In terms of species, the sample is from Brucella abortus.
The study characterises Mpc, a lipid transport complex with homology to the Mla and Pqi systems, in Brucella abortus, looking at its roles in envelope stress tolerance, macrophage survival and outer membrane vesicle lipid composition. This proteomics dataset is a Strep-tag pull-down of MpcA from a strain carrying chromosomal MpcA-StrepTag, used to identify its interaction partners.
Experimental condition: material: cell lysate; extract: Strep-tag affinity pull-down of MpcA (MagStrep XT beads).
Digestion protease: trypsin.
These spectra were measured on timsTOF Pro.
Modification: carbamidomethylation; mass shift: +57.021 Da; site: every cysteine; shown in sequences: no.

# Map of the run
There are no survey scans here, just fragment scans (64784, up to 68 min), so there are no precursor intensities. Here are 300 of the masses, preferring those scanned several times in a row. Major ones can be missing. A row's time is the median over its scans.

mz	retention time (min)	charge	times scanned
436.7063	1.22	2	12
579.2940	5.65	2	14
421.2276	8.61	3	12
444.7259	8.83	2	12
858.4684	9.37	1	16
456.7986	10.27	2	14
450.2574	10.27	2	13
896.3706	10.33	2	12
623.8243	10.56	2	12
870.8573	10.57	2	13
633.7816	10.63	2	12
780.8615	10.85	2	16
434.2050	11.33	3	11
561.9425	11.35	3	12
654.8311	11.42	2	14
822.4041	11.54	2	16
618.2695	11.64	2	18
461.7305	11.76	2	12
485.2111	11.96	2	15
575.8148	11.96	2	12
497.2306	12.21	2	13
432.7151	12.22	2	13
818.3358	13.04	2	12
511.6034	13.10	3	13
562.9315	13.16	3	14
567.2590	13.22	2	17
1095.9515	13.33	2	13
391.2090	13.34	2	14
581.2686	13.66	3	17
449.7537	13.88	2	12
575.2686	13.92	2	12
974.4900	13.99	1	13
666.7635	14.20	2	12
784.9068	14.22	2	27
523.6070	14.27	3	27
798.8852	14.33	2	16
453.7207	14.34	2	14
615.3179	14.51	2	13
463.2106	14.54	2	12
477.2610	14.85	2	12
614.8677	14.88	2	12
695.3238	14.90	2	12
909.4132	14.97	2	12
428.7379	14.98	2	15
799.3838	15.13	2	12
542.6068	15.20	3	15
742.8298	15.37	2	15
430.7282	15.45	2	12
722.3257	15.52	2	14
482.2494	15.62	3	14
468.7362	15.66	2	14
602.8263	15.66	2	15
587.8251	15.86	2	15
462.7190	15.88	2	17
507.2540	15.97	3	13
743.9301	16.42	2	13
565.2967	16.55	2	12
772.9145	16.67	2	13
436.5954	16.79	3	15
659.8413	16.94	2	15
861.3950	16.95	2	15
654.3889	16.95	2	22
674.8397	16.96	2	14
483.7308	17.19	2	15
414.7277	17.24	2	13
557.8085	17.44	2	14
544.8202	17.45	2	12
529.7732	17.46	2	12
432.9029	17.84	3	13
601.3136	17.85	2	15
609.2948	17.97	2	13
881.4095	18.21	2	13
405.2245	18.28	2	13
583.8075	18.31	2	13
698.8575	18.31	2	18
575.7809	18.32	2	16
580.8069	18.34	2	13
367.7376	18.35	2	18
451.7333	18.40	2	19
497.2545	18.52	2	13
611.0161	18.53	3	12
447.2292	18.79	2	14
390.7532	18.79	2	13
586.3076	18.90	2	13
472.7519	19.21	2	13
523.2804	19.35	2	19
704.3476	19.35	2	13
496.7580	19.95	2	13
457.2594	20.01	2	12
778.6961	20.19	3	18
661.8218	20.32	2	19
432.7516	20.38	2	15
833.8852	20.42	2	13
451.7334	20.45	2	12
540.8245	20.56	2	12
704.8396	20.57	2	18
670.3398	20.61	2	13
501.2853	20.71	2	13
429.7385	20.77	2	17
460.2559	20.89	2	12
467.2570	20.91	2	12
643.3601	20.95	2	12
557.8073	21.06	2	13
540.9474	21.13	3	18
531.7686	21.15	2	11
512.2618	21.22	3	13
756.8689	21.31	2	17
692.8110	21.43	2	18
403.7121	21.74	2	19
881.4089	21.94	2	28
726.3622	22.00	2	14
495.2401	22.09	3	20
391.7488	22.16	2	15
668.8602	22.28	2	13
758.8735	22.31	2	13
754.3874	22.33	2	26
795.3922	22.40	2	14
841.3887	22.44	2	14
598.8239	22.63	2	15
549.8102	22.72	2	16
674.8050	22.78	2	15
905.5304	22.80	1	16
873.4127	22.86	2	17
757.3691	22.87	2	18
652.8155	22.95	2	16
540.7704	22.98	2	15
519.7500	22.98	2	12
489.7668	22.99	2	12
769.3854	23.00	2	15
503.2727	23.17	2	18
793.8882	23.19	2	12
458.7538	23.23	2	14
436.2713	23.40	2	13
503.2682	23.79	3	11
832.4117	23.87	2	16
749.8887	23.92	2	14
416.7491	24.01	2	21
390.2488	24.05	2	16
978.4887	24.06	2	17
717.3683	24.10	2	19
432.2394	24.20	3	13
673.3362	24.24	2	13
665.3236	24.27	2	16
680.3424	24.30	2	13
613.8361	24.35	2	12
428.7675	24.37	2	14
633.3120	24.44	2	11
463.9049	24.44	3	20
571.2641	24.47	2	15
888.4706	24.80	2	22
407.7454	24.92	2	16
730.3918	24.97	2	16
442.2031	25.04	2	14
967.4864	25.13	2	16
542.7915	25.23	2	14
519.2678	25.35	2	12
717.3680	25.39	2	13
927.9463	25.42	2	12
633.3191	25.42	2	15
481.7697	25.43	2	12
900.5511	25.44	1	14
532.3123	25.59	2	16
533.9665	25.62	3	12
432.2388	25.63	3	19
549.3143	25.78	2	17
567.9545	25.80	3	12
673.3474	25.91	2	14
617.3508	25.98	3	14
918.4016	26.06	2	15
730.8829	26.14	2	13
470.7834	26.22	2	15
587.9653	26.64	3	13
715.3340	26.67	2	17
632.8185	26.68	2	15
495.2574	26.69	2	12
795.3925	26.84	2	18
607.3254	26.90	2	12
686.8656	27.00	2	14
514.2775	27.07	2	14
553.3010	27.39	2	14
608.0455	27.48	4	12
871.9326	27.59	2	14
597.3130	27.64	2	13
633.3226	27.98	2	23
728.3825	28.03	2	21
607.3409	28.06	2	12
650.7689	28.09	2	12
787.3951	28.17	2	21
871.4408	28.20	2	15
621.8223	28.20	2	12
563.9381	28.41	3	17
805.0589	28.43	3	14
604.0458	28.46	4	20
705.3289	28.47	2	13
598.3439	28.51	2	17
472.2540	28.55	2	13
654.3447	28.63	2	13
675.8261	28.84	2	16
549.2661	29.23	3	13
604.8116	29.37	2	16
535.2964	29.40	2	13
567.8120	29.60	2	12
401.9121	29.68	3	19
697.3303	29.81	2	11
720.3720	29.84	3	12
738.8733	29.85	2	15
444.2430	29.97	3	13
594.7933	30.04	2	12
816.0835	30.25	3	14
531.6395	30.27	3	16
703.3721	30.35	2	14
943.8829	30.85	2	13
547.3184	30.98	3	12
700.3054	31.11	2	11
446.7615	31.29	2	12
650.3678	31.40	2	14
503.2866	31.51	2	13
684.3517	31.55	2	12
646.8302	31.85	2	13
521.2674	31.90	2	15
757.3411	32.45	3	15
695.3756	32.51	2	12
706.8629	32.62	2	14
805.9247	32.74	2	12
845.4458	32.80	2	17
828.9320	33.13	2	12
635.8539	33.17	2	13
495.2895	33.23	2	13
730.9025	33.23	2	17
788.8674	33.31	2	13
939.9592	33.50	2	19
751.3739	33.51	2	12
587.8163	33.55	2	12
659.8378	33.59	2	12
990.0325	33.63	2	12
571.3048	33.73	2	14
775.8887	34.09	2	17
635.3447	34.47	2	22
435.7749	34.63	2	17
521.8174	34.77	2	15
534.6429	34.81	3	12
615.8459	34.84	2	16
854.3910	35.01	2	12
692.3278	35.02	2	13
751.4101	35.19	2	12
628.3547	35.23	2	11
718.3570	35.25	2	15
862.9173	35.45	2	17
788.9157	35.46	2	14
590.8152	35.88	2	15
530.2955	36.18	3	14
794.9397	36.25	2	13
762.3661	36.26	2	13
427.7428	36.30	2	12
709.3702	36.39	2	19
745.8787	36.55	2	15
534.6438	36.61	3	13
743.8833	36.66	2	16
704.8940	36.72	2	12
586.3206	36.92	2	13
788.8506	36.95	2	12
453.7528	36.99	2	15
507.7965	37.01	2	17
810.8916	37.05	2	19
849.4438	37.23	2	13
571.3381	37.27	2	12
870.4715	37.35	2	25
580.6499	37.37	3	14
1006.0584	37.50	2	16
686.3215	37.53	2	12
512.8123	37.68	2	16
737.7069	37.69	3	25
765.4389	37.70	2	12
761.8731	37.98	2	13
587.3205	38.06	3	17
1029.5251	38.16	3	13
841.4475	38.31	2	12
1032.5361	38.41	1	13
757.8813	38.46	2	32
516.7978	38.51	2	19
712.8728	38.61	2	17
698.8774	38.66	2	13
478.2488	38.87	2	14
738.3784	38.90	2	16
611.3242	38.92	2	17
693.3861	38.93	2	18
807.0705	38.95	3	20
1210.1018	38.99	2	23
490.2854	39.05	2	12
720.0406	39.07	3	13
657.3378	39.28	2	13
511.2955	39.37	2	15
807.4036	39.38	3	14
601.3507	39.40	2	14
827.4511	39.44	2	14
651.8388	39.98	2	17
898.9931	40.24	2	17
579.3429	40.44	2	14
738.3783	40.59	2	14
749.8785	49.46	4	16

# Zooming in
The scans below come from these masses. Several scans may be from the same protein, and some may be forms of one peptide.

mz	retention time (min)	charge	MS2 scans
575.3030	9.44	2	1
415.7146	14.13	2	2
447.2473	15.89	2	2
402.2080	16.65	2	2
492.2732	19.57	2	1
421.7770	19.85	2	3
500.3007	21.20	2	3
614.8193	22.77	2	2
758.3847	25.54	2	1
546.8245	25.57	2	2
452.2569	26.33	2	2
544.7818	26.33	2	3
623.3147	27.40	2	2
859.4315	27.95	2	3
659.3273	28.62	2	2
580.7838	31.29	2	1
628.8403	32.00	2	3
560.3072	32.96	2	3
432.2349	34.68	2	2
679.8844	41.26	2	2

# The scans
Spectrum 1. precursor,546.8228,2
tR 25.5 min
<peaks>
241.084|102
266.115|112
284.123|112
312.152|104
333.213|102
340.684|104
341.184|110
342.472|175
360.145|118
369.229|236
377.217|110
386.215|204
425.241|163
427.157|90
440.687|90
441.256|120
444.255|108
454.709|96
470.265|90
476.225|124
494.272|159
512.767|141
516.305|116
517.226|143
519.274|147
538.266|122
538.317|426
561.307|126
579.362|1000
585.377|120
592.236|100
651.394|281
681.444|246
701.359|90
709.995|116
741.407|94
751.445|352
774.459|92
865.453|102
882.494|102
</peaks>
Leading candidate: LVETAPIPPR (0.90)
Matched peaks:
y(3)+ 369.229
b(4)-H2O+ 425.241
parent-NH3++ 538.317
y(5)+ 579.362
y(7)+ 751.445

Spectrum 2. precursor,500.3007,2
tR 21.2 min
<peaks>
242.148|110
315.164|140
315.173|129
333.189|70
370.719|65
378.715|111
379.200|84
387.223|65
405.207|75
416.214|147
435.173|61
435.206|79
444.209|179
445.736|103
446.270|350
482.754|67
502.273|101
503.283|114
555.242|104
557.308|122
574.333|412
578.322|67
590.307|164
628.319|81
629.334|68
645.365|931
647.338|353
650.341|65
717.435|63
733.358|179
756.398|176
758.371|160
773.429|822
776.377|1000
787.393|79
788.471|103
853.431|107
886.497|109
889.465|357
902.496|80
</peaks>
Leading candidate: LIQAQLASR (0.99)
Matched peaks:
internal IQ 242.148
y(3)-H2O+ 315.173
y(3)+ 333.189
y(7)++ 387.223
y(4)+ 446.270
y(5)-NH3+ 557.308
y(5)+ 574.333
y(6)+ 645.365
y(7)-NH3+ 756.398
y(7)+ 773.429
y(8)+ 886.497

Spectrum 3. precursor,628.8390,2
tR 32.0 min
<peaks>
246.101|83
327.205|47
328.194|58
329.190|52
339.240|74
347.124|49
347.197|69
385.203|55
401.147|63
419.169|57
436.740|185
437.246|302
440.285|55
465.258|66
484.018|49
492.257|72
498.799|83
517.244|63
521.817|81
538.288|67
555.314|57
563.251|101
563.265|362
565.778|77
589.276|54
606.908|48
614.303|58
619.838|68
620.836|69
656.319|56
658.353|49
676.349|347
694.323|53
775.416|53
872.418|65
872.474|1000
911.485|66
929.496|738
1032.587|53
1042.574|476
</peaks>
Leading candidate: VDIGPVITDEAK (0.99)
Matched peaks:
y(3)+ 347.197
b(4)+ 385.203
y(8)++ 436.740
y(9)++ 465.258
y(5)+ 563.265
parent-H2O++ 619.838
y(6)-H2O+ 658.353
y(6)+ 676.349
y(7)+ 775.416
y(8)+ 872.474
y(9)-H2O+ 911.485
y(9)+ 929.496
y(10)+ 1042.574

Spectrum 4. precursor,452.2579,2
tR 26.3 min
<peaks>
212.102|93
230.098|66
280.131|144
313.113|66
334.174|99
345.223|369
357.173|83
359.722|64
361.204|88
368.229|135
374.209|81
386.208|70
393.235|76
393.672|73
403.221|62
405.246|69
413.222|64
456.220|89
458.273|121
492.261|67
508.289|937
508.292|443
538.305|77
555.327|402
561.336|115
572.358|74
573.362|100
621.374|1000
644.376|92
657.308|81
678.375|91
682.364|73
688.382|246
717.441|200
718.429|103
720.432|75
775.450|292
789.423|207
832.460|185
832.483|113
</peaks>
Leading candidate: AGGPLYLGR (0.99)
Matched peaks:
internal GGP 212.102
internal YLG 334.174
y(3)+ 345.223
y(6)++ 359.722
internal PLY 374.209
y(4)+ 508.289
y(5)+ 621.374
y(6)+ 718.429
y(7)+ 775.450
y(8)+ 832.460

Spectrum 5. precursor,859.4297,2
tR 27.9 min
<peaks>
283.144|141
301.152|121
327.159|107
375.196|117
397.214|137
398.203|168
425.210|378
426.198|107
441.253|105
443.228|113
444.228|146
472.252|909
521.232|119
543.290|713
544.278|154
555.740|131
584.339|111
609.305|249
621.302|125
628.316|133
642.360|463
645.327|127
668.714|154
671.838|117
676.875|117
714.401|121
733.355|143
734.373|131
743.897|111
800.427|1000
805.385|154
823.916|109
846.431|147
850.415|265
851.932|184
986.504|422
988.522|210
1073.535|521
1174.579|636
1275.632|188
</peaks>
Leading candidate: AAQTATTSWSAVAPAER (0.99)
Matched peaks:
internal AQT 301.152
y(3)+ 375.196
b(5)-H2O+ 425.210
b(5)-NH3+ 426.198
b(5)+ 443.228
internal WSAV 444.228
y(4)+ 472.252
y(5)+ 543.290
b(6)+ 544.278
y(6)+ 642.360
b(7)+ 645.327
y(8)+ 800.427
y(16)++ 823.916
parent-H2O++ 850.415
y(9)+ 986.504
y(10)+ 1073.535
y(11)+ 1174.579
y(12)+ 1275.632

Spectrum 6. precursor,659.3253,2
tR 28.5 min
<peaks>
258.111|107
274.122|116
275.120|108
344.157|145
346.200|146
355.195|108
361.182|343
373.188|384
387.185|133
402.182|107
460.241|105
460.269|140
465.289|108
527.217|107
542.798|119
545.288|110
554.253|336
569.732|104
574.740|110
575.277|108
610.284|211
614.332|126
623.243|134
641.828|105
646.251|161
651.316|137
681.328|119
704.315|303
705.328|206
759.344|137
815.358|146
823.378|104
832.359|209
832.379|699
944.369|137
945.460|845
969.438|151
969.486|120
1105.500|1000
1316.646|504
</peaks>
Leading candidate: VLCLQEDVADR (0.99)
Matched peaks:
internal LC 274.122
y(3)-NH3+ 344.157
y(3)+ 361.182
b(3)+ 373.188
internal CLQ 402.182
y(5)+ 575.277
b(5)+ 614.332
y(6)+ 704.315
y(7)-NH3+ 815.358
y(7)+ 832.379
y(8)+ 945.460
y(9)+ 1105.500

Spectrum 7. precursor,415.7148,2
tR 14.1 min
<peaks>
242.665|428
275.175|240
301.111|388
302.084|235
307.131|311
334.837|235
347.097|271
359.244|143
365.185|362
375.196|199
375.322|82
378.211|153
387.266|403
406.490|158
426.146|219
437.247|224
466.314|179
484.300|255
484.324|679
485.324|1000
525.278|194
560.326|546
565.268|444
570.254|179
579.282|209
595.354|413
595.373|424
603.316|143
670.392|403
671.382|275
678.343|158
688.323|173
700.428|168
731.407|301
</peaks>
Leading candidate: CGEPVIR (0.90)
Matched peaks:
y(4)++ 242.665
b(3)+ 347.097
y(3)+ 387.266
b(4)-H2O+ 426.146
y(4)-H2O+ 466.314
y(4)+ 484.324
y(5)-H2O+ 595.354
y(6)+ 670.392

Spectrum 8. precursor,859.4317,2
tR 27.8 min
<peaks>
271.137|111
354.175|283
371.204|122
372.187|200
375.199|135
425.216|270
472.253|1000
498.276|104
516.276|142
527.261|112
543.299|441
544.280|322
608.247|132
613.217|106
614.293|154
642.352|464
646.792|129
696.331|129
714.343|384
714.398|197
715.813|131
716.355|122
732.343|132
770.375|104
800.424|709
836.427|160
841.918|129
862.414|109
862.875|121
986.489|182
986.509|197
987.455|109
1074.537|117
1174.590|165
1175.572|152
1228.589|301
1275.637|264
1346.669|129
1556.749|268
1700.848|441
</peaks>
The same precursor as scan 5 and at about the same time. Shared peaks include that scan's b(6)+, y(3)+, y(4)+, y(6)+, y(8)+, y(9)+, y(11)+ and y(12)+.
Leading candidate: AAQTATTSWSAVAPAER (0.99)
Matched peaks:
b(3)+ 271.137
b(4)-H2O+ 354.175
b(4)+ 372.187
y(3)+ 375.199
b(5)-H2O+ 425.216
y(4)+ 472.253
a(6)+ 516.276
b(6)+ 544.280
y(6)+ 642.352
b(8)-H2O+ 714.343
b(8)+ 732.343
y(8)+ 800.424
y(9)+ 986.509
b(10)-H2O+ 987.455
y(11)+ 1174.590
b(12)+ 1175.572
b(13)-H2O+ 1228.589
y(12)+ 1275.637
y(13)+ 1346.669

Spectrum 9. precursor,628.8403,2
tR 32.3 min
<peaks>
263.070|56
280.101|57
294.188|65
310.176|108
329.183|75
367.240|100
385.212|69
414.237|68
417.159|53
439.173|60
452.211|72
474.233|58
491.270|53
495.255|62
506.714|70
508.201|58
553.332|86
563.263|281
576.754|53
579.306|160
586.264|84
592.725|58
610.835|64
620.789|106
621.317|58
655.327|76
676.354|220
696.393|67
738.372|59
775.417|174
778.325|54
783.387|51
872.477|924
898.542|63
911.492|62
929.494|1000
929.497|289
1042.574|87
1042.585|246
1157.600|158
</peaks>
Same precursor as scan 3 and at about the same time. Recurring here: that scan's b(4)+, y(5)+, y(6)+, y(7)+, y(8)+, y(9)+ and y(10)+.
Leading candidate: VDIGPVITDEAK (0.99)
Matched peaks:
b(3)-H2O+ 310.176
y(3)-H2O+ 329.183
b(4)+ 385.212
internal TDEA 417.159
y(5)+ 563.263
y(11)++ 579.306
internal PVITDE 655.327
y(6)+ 676.354
y(7)+ 775.417
y(8)+ 872.477
y(9)-H2O+ 911.492
y(9)+ 929.494
y(10)+ 1042.574
y(11)+ 1157.600

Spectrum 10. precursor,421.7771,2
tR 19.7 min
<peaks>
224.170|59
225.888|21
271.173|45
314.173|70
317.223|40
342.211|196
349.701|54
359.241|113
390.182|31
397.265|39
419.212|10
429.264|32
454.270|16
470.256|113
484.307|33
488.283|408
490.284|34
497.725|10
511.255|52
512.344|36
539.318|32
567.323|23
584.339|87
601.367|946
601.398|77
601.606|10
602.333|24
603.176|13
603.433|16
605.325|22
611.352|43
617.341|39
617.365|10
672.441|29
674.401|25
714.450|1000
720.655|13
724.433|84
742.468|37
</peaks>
Leading candidate: KLIEALR (0.99)
Matched peaks:
y(2)-NH3+ 271.173
internal IEA 314.173
y(3)-NH3+ 342.211
y(3)+ 359.241
y(4)+ 488.283
y(5)-NH3+ 584.339
y(5)+ 601.367
y(6)+ 714.450

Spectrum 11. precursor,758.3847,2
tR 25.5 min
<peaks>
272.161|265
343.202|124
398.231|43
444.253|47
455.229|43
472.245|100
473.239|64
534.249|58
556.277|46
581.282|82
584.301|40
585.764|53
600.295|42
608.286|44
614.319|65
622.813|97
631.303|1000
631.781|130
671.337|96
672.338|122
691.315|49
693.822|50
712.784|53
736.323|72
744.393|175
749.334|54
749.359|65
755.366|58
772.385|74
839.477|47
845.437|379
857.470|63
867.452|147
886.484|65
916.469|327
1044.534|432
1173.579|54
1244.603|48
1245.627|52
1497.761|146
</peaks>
Leading candidate: SALAEQATLPEETR (0.99)
Matched peaks:
b(3)+ 272.161
b(4)+ 343.202
b(5)+ 472.245
y(4)+ 534.249
b(6)+ 600.295
y(11)++ 622.813
y(5)+ 631.303
b(7)+ 671.337
y(6)+ 744.393
b(8)-NH3+ 755.366
b(8)+ 772.385
y(7)+ 845.437
b(9)-H2O+ 867.452
y(8)+ 916.469
y(9)+ 1044.534
y(10)+ 1173.579
y(11)+ 1244.603

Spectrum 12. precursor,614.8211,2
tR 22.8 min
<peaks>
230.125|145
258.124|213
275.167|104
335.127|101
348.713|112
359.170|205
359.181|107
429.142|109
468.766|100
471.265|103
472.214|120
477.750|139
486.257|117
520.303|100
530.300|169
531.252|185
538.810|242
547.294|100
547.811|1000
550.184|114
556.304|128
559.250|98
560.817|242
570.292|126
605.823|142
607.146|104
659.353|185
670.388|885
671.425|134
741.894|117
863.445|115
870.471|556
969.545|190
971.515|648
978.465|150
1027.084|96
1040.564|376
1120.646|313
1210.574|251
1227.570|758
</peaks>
Leading candidate: AWTAEPQVAGAK (0.90)
Matched peaks:
a(2)+ 230.125
b(2)+ 258.124
y(3)+ 275.167
b(3)+ 359.170
y(10)-NH3++ 477.750
y(10)++ 486.257
a(5)+ 531.252
y(6)-NH3+ 556.304
b(5)+ 559.250
y(11)-H2O++ 570.292
parent-H2O++ 605.823
y(7)+ 670.388
y(9)+ 870.471
y(10)+ 971.515

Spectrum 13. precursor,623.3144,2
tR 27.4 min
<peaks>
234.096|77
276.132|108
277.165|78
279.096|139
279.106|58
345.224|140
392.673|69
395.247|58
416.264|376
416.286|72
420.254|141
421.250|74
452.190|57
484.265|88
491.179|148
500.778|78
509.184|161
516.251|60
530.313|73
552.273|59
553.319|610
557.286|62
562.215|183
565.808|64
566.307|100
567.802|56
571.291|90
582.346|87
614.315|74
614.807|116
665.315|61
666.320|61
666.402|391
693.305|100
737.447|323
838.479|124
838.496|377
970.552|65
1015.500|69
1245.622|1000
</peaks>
Leading candidate: DYETAIHAIGR (0.99)
Matched peaks:
y(5)++ 277.165
b(2)+ 279.096
y(3)+ 345.224
y(4)+ 416.264
y(9)++ 484.265
b(4)-H2O+ 491.179
b(4)+ 509.184
y(5)+ 553.319
y(10)-NH3++ 557.286
b(5)-H2O+ 562.215
y(10)++ 565.808
parent-H2O++ 614.315
parent-NH3++ 614.807
a(6)+ 665.315
y(6)+ 666.402
b(6)+ 693.305
y(7)+ 737.447
y(8)+ 838.496
parent+ 1245.622

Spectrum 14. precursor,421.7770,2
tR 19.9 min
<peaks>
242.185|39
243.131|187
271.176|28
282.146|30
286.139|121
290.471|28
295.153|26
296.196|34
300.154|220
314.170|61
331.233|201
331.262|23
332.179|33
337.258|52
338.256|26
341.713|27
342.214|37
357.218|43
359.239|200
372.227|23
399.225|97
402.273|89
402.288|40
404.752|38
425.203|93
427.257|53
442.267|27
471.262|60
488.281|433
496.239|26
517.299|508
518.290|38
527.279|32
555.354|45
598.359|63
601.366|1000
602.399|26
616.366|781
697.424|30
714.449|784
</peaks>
Same precursor as scan 10 and at about the same time. Recurring here: scan 10's y(3)+, y(4)+, y(5)+ and y(6)+.
Leading candidate: KLIEALR (0.99)
Matched peaks:
b(2)+ 242.185
internal IE 243.131
y(2)-NH3+ 271.176
internal IEA 314.170
b(3)-H2O+ 337.258
y(3)-NH3+ 342.214
y(3)+ 359.239
internal LIEA 427.257
y(4)+ 488.281
b(5)+ 555.354
y(5)+ 601.366
y(6)-NH3+ 697.424
y(6)+ 714.449
Apparently also in the isolation window: EVVDALAK (2+), giving y(3)+ 331.233, y(4)+ 402.273, y(5)+ 517.299, y(6)+ 616.366

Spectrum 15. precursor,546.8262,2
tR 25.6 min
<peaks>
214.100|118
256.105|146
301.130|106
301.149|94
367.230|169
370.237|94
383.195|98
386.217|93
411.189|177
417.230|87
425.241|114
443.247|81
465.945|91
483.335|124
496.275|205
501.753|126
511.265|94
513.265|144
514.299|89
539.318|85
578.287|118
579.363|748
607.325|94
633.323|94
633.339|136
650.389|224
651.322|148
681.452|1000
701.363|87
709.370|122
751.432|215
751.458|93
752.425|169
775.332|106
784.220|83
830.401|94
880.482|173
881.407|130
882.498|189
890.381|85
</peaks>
Leading candidate: LVETAPIPPR (0.90)
Matched peaks:
b(4)-H2O+ 425.241
b(4)+ 443.247
b(5)-H2O+ 496.275
y(5)+ 579.363
y(6)+ 650.389
y(7)+ 751.458
y(8)+ 880.482

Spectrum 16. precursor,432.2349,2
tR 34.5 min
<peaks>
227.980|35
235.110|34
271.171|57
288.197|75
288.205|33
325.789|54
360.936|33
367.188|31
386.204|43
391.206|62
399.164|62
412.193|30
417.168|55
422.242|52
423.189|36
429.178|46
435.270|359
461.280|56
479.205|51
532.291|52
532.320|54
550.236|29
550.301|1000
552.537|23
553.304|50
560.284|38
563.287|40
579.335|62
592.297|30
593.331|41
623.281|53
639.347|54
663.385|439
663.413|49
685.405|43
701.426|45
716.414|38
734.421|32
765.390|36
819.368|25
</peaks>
Leading candidate: EAIDFLR (0.95)
Matched peaks:
y(2)+ 288.205
y(3)+ 435.270
y(4)-H2O+ 532.291
y(4)+ 550.301
y(5)+ 663.385
y(6)-H2O+ 716.414
y(6)+ 734.421

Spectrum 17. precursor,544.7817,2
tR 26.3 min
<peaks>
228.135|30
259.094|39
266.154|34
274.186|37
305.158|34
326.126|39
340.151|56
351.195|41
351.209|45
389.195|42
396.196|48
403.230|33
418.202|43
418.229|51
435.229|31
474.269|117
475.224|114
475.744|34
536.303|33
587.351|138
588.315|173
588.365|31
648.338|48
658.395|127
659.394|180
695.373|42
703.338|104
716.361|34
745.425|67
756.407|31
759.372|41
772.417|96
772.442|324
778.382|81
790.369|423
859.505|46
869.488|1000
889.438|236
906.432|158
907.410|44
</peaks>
Leading candidate: SMPNAIAEVR with an M+1 precursor (0.99)
Matched peaks:
y(2)+ 274.186
y(3)+ 403.230
y(4)+ 474.269
y(5)+ 587.351
y(6)+ 658.395
y(6)+ isotope 659.394
y(7)+ 772.442
y(8)+ 869.488

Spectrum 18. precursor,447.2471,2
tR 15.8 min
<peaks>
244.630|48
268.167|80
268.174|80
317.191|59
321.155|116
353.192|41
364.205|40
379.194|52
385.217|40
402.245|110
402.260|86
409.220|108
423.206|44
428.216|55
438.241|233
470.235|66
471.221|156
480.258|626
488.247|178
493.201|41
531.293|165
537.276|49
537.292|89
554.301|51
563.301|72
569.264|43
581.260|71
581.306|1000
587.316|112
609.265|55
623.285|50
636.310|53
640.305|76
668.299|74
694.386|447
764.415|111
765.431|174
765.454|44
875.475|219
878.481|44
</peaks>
Leading candidate: QAITAAYR (0.99)
Matched peaks:
y(2)-NH3+ 321.155
y(3)+ 409.220
parent-H2O++ 438.241
y(4)+ 480.258
y(5)-H2O+ 563.301
y(5)+ 581.306
y(6)+ 694.386
y(7)+ 765.431

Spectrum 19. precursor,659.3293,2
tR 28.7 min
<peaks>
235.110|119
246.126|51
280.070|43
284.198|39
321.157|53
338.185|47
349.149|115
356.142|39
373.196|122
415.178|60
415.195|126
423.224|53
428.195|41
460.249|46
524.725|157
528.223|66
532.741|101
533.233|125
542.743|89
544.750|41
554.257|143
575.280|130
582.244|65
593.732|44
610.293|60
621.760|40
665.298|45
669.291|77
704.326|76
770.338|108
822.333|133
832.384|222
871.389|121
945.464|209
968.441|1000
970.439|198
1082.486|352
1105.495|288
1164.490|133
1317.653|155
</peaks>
Same precursor as scan 6 and at about the same time. Shared peaks include that scan's b(3)+, y(5)+, y(6)+, y(7)+, y(8)+ and y(9)+.
Leading candidate: VLCLQEDVADR (0.99)
Matched peaks:
b(3)+ 373.196
y(4)+ 460.249
y(5)+ 575.280
y(6)+ 704.326
y(7)+ 832.384
y(8)+ 945.464
y(9)+ 1105.495
parent+ 1317.653
Apparently also in the isolation window: YANPTTDMFEK (2+), giving b(2)+ 235.110, b(3)+ 349.149, y(3)+ 423.224, y(5)+ 669.291, y(6)+ 770.338, y(7)+ 871.389, y(8)+ 968.441, y(9)+ 1082.486

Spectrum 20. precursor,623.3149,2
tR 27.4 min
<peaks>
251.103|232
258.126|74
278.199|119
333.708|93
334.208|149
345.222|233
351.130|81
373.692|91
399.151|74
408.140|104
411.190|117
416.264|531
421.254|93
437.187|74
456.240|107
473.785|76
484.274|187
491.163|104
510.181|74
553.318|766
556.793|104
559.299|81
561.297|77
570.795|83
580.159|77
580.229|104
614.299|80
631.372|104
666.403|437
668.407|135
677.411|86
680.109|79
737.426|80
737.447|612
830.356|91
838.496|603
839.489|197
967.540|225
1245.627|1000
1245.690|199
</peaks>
The same precursor as scan 13 and at about the same time. The peaks in common include that scan's y(3)+, y(4)+, y(5)+, y(6)+, y(7)+, y(8)+ and y(9)++.
Leading candidate: DYETAIHAIGR (0.99)
Matched peaks:
a(2)+ 251.103
y(6)++ 333.708
y(3)+ 345.222
b(3)+ 408.140
y(4)+ 416.264
y(9)++ 484.274
y(5)+ 553.318
y(10)-H2O++ 556.793
b(5)+ 580.229
y(6)+ 666.403
y(7)+ 737.447
y(8)+ 838.496
y(9)+ 967.540
parent+ 1245.627

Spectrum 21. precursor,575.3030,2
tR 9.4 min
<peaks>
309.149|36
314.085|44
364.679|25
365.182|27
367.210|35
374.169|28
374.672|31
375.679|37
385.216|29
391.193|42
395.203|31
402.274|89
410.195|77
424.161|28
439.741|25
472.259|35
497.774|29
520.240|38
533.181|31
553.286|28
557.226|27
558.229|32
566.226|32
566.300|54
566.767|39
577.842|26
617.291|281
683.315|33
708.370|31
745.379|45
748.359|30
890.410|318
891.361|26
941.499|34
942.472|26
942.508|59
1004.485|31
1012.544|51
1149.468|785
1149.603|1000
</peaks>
Leading candidate: HASVHTDAALK (0.99)
Matched peaks:
a(4)+ 367.210
b(7)++ 374.672
b(4)+ 395.203
y(4)+ 402.274
b(8)++ 410.195
y(10)-H2O++ 497.774
parent-H2O++ 566.300
b(9)+ 890.410
y(9)+ 941.499
y(10)+ 1012.544
parent+ 1149.603

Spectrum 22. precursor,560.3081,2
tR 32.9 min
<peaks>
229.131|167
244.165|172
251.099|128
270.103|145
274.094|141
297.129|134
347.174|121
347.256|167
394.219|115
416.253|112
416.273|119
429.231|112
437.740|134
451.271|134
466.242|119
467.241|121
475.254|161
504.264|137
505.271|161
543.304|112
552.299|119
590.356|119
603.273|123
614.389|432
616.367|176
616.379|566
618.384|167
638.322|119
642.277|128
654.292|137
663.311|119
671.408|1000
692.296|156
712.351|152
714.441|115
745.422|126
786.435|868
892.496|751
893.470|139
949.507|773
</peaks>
Leading candidate: GIYDGPGISIK (0.99)
Matched peaks:
y(9)-H2O++ 466.242
y(9)++ 475.254
b(6)+ 603.273
y(6)+ 614.389
y(7)+ 671.408
y(8)+ 786.435
y(9)+ 949.507

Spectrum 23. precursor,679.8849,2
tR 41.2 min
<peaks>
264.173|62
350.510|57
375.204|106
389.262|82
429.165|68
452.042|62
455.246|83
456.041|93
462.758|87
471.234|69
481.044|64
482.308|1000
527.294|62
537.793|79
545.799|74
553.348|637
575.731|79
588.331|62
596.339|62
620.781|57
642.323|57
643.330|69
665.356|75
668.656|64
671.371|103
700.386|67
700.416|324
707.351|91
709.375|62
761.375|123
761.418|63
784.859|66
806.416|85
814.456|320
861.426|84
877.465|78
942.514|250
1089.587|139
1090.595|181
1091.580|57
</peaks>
Leading candidate: VAVFQNFAPPIR (0.99)
Matched peaks:
internal VFQ 375.204
y(4)+ 482.308
b(5)-H2O+ 527.294
y(5)+ 553.348
b(6)-NH3+ 642.323
parent-NH3++ 671.371
y(6)+ 700.416
b(7)+ 806.416
y(7)+ 814.456
b(8)+ 877.465
y(8)+ 942.514
y(9)+ 1089.587
y(9)+ isotope 1090.595

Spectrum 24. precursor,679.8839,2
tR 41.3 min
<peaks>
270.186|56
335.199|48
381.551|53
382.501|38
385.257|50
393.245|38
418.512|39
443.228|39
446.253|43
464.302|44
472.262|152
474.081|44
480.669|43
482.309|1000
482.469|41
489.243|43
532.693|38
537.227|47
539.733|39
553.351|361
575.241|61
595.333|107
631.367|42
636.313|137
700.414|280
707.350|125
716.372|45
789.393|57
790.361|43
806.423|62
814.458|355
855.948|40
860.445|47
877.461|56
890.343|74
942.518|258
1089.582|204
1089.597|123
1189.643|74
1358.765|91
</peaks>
The same precursor as scan 23 and at about the same time. Shared peaks include scan 23's b(7)+, b(8)+, y(4)+, y(5)+, y(6)+, y(7)+, y(8)+ and y(9)+.
Leading candidate: VAVFQNFAPPIR (0.99)
Matched peaks:
b(3)+ 270.186
y(3)+ 385.257
y(4)-H2O+ 464.302
y(4)+ 482.309
y(5)+ 553.351
y(6)+ 700.414
b(7)-NH3+ 789.393
b(7)+ 806.423
y(7)+ 814.458
b(8)-NH3+ 860.445
b(8)+ 877.461
y(8)+ 942.518
y(9)+ 1089.582
parent+ 1358.765

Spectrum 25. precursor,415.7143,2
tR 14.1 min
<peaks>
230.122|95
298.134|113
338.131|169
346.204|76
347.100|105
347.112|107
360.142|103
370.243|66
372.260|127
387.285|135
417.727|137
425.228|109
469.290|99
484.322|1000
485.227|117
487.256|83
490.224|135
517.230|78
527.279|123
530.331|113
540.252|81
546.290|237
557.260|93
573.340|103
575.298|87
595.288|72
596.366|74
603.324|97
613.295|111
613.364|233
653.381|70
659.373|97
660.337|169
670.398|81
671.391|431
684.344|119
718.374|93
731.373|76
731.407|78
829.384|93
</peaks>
Same precursor as scan 7 and at about the same time. Shared peaks include that scan's b(3)+, y(4)+ and y(6)+.
Leading candidate: CGEPVIR (0.90)
Matched peaks:
b(3)+ 347.100
y(3)-NH3+ 370.243
y(4)+ 484.322
y(5)+ 613.364
y(6)+ 670.398

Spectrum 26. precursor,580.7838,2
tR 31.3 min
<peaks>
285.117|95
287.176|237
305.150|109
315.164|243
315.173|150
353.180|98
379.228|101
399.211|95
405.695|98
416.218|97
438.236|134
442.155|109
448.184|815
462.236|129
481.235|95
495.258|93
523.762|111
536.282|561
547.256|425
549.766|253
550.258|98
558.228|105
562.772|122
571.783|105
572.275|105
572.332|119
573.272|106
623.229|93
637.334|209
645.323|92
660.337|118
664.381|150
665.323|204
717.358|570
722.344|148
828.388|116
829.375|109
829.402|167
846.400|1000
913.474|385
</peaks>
Leading candidate: GTGVEGLVHEY (0.99)
Matched peaks:
b(4)+ 315.164
y(3)+ 448.184
y(4)+ 547.256
parent-H2O++ 571.783
parent-NH3++ 572.275
y(5)+ 660.337
y(6)+ 717.358
y(7)-H2O+ 828.388
y(7)+ 846.400

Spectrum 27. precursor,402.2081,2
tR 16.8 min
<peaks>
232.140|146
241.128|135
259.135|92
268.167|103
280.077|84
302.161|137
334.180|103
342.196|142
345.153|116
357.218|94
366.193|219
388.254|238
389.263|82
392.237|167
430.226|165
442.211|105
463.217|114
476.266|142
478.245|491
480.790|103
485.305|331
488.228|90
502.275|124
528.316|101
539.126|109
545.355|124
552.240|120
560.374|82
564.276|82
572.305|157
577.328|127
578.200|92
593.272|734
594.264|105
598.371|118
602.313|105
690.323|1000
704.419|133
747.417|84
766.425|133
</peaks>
Leading candidate: IPDMATR (0.90)
Matched peaks:
y(4)+ 478.245
y(5)+ 593.272
y(6)+ 690.323

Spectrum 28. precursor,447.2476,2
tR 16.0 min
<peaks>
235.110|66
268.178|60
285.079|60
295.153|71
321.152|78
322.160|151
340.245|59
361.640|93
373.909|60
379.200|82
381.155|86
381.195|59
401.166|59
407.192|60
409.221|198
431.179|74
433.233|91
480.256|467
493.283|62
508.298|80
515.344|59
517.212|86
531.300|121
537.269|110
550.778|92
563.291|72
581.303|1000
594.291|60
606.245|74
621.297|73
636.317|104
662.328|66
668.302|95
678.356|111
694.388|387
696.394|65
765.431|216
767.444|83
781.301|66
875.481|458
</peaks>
The same precursor as scan 18 and at about the same time. Shared peaks include that scan's y(3)+, y(4)+, y(5)+, y(6)+ and y(7)+.
Leading candidate: QAITAAYR (0.99)
Matched peaks:
internal AY 235.110
y(2)-NH3+ 321.152
internal TAAY 407.192
y(3)+ 409.221
y(4)+ 480.256
y(5)-H2O+ 563.291
y(5)+ 581.303
y(6)+ 694.388
y(7)+ 765.431

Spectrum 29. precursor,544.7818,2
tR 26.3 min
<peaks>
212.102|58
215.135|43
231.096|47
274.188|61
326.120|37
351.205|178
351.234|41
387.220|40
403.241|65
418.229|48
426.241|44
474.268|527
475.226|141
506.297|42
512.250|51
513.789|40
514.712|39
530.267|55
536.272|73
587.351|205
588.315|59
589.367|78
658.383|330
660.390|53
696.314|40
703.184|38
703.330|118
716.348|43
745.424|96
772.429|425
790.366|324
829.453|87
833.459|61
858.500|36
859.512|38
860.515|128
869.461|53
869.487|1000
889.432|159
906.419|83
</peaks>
Leading candidate: SMPNAIAEVR with an M+1 precursor (0.99)
Matched peaks:
internal PN 212.102
y(2)+ 274.188
y(8)-H2O++ 426.241
y(4)+ 474.268
y(5)+ 587.351
y(6)+ 658.383
y(7)+ 772.429
y(8)+ 869.487

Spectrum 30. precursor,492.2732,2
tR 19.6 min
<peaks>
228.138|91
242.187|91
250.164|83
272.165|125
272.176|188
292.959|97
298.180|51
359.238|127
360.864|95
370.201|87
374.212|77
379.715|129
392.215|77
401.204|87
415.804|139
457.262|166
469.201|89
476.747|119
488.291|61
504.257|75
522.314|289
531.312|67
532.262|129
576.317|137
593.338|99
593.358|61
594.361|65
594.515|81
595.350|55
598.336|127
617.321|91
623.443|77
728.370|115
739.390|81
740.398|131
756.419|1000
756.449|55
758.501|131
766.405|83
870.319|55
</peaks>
Leading candidate: NLYALHPR (0.65)
Matched peaks:
b(2)+ 228.138
y(2)+ 272.176
y(6)-NH3++ 370.201
y(3)-NH3+ 392.215
y(4)+ 522.314
y(5)-NH3+ 576.317
y(5)+ 593.358
y(6)-NH3+ 739.390
y(6)+ 756.419

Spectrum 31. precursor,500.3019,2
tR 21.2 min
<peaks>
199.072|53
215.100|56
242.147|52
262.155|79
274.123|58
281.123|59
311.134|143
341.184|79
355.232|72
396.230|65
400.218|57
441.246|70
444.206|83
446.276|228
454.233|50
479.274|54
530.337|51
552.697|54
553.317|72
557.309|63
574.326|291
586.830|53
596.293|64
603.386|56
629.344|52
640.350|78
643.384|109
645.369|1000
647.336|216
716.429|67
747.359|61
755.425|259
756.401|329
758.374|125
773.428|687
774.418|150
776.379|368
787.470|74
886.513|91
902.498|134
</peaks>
The same precursor as scan 2 and at about the same time. The peaks in common include scan 2's y(4)+, y(5)+, y(6)+, y(7)+ and y(8)+.
Leading candidate: LIQAQLASR (0.99)
Matched peaks:
y(2)+ 262.155
b(3)+ 355.232
internal QLAS 400.218
internal IQAQ 441.246
y(4)+ 446.276
y(5)-NH3+ 557.309
y(5)+ 574.326
y(6)+ 645.369
y(7)-H2O+ 755.425
y(7)-NH3+ 756.401
y(7)+ 773.428
y(8)+ 886.513

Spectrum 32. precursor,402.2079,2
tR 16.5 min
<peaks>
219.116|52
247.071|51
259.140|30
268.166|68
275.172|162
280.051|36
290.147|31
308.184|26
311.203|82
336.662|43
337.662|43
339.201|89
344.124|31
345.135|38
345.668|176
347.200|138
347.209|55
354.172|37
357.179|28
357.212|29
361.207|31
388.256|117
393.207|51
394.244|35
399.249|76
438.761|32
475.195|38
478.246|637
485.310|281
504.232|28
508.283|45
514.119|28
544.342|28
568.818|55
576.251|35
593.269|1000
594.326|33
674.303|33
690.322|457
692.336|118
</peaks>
Same precursor as scan 27 and at about the same time. Shared peaks include scan 27's y(4)+, y(5)+ and y(6)+.
Leading candidate: IPDMATR (0.99)
Matched peaks:
y(2)-NH3+ 259.140
y(6)-H2O++ 336.662
internal PDM 344.124
y(6)++ 345.668
y(3)+ 347.200
parent-H2O++ 393.207
y(4)+ 478.246
y(5)-NH3+ 576.251
y(5)+ 593.269
y(6)+ 690.322

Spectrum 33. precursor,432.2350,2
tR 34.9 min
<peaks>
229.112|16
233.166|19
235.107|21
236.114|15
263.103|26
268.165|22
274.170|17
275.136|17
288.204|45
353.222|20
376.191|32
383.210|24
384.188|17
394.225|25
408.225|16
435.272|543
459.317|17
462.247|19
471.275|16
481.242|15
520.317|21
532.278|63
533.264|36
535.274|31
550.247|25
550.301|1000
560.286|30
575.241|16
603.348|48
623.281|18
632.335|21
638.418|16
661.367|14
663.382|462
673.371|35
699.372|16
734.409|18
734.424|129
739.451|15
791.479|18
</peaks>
The same precursor as scan 16 and at about the same time. The peaks in common include that scan's y(2)+, y(3)+, y(4)+, y(5)+ and y(6)+.
Leading candidate: EAIDFLR (0.95)
Matched peaks:
internal DF-CO 235.107
internal DF 263.103
y(2)+ 288.204
internal IDF 376.191
y(3)+ 435.272
y(4)-NH3+ 533.264
y(4)+ 550.301
y(5)+ 663.382
y(6)+ 734.424

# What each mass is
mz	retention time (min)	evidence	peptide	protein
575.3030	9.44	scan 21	HASVHTDAALK	Bifunctional protein PutA (Q578K6)
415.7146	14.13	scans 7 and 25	CGEPVIR	Bifunctional protein PutA (Q578K6)
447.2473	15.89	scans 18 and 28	QAITAAYR	Bifunctional protein PutA (Q578K6)
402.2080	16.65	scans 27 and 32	IPDMATR	Bifunctional protein PutA (Q578K6)
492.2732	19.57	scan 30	NLYALHPR (uncertain)	Bifunctional protein PutA (Q578K6), if the peptide is right
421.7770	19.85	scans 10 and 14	KLIEALR	Bifunctional protein PutA (Q578K6)
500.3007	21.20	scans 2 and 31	LIQAQLASR	Bifunctional protein PutA (Q578K6)
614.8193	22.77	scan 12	AWTAEPQVAGAK	Bifunctional protein PutA (Q578K6)
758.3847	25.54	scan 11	SALAEQATLPEETR	Bifunctional protein PutA (Q578K6)
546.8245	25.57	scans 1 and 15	LVETAPIPPR	Bifunctional protein PutA (Q578K6)
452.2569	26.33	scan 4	AGGPLYLGR	Bifunctional protein PutA (Q578K6)
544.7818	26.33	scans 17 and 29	SMPNAIAEVR with an M+1 precursor	Bifunctional protein PutA (Q578K6)
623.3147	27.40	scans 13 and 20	DYETAIHAIGR	Bifunctional protein PutA (Q578K6)
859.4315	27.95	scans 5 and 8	AAQTATTSWSAVAPAER	Bifunctional protein PutA (Q578K6)
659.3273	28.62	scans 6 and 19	VLCLQEDVADR	Bifunctional protein PutA (Q578K6)
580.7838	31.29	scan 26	GTGVEGLVHEY	Bifunctional protein PutA (Q578K6)
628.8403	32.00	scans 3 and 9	VDIGPVITDEAK	Bifunctional protein PutA (Q578K6)
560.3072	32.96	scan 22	GIYDGPGISIK	Bifunctional protein PutA (Q578K6)
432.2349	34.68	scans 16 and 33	EAIDFLR	Bifunctional protein PutA (Q578K6)
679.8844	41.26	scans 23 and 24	VAVFQNFAPPIR	Bifunctional protein PutA (Q578K6)

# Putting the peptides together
- Scans 1, 2, 3, 4, 5, 6, 7, 8, 9, 10, 11, 12, 13, 14, 15, 16, 17, 18, 19, 20, 21, 22, 23, 24, 25, 26, 27, 28, 29, 31, 32 and 33: 19 peptides of Bifunctional protein PutA (BruAb2_0509, Q578K6). These scans cover residues 10-21, 28-35, 43-56, 65-71, 76-86, 106-112, 170-176, 234-244, 250-260, 567-578, 613-629, 658-674, 783-791, 843-853, 875-886 and 1016-1045 of its 1227 residues. Scan 30 may belong here too.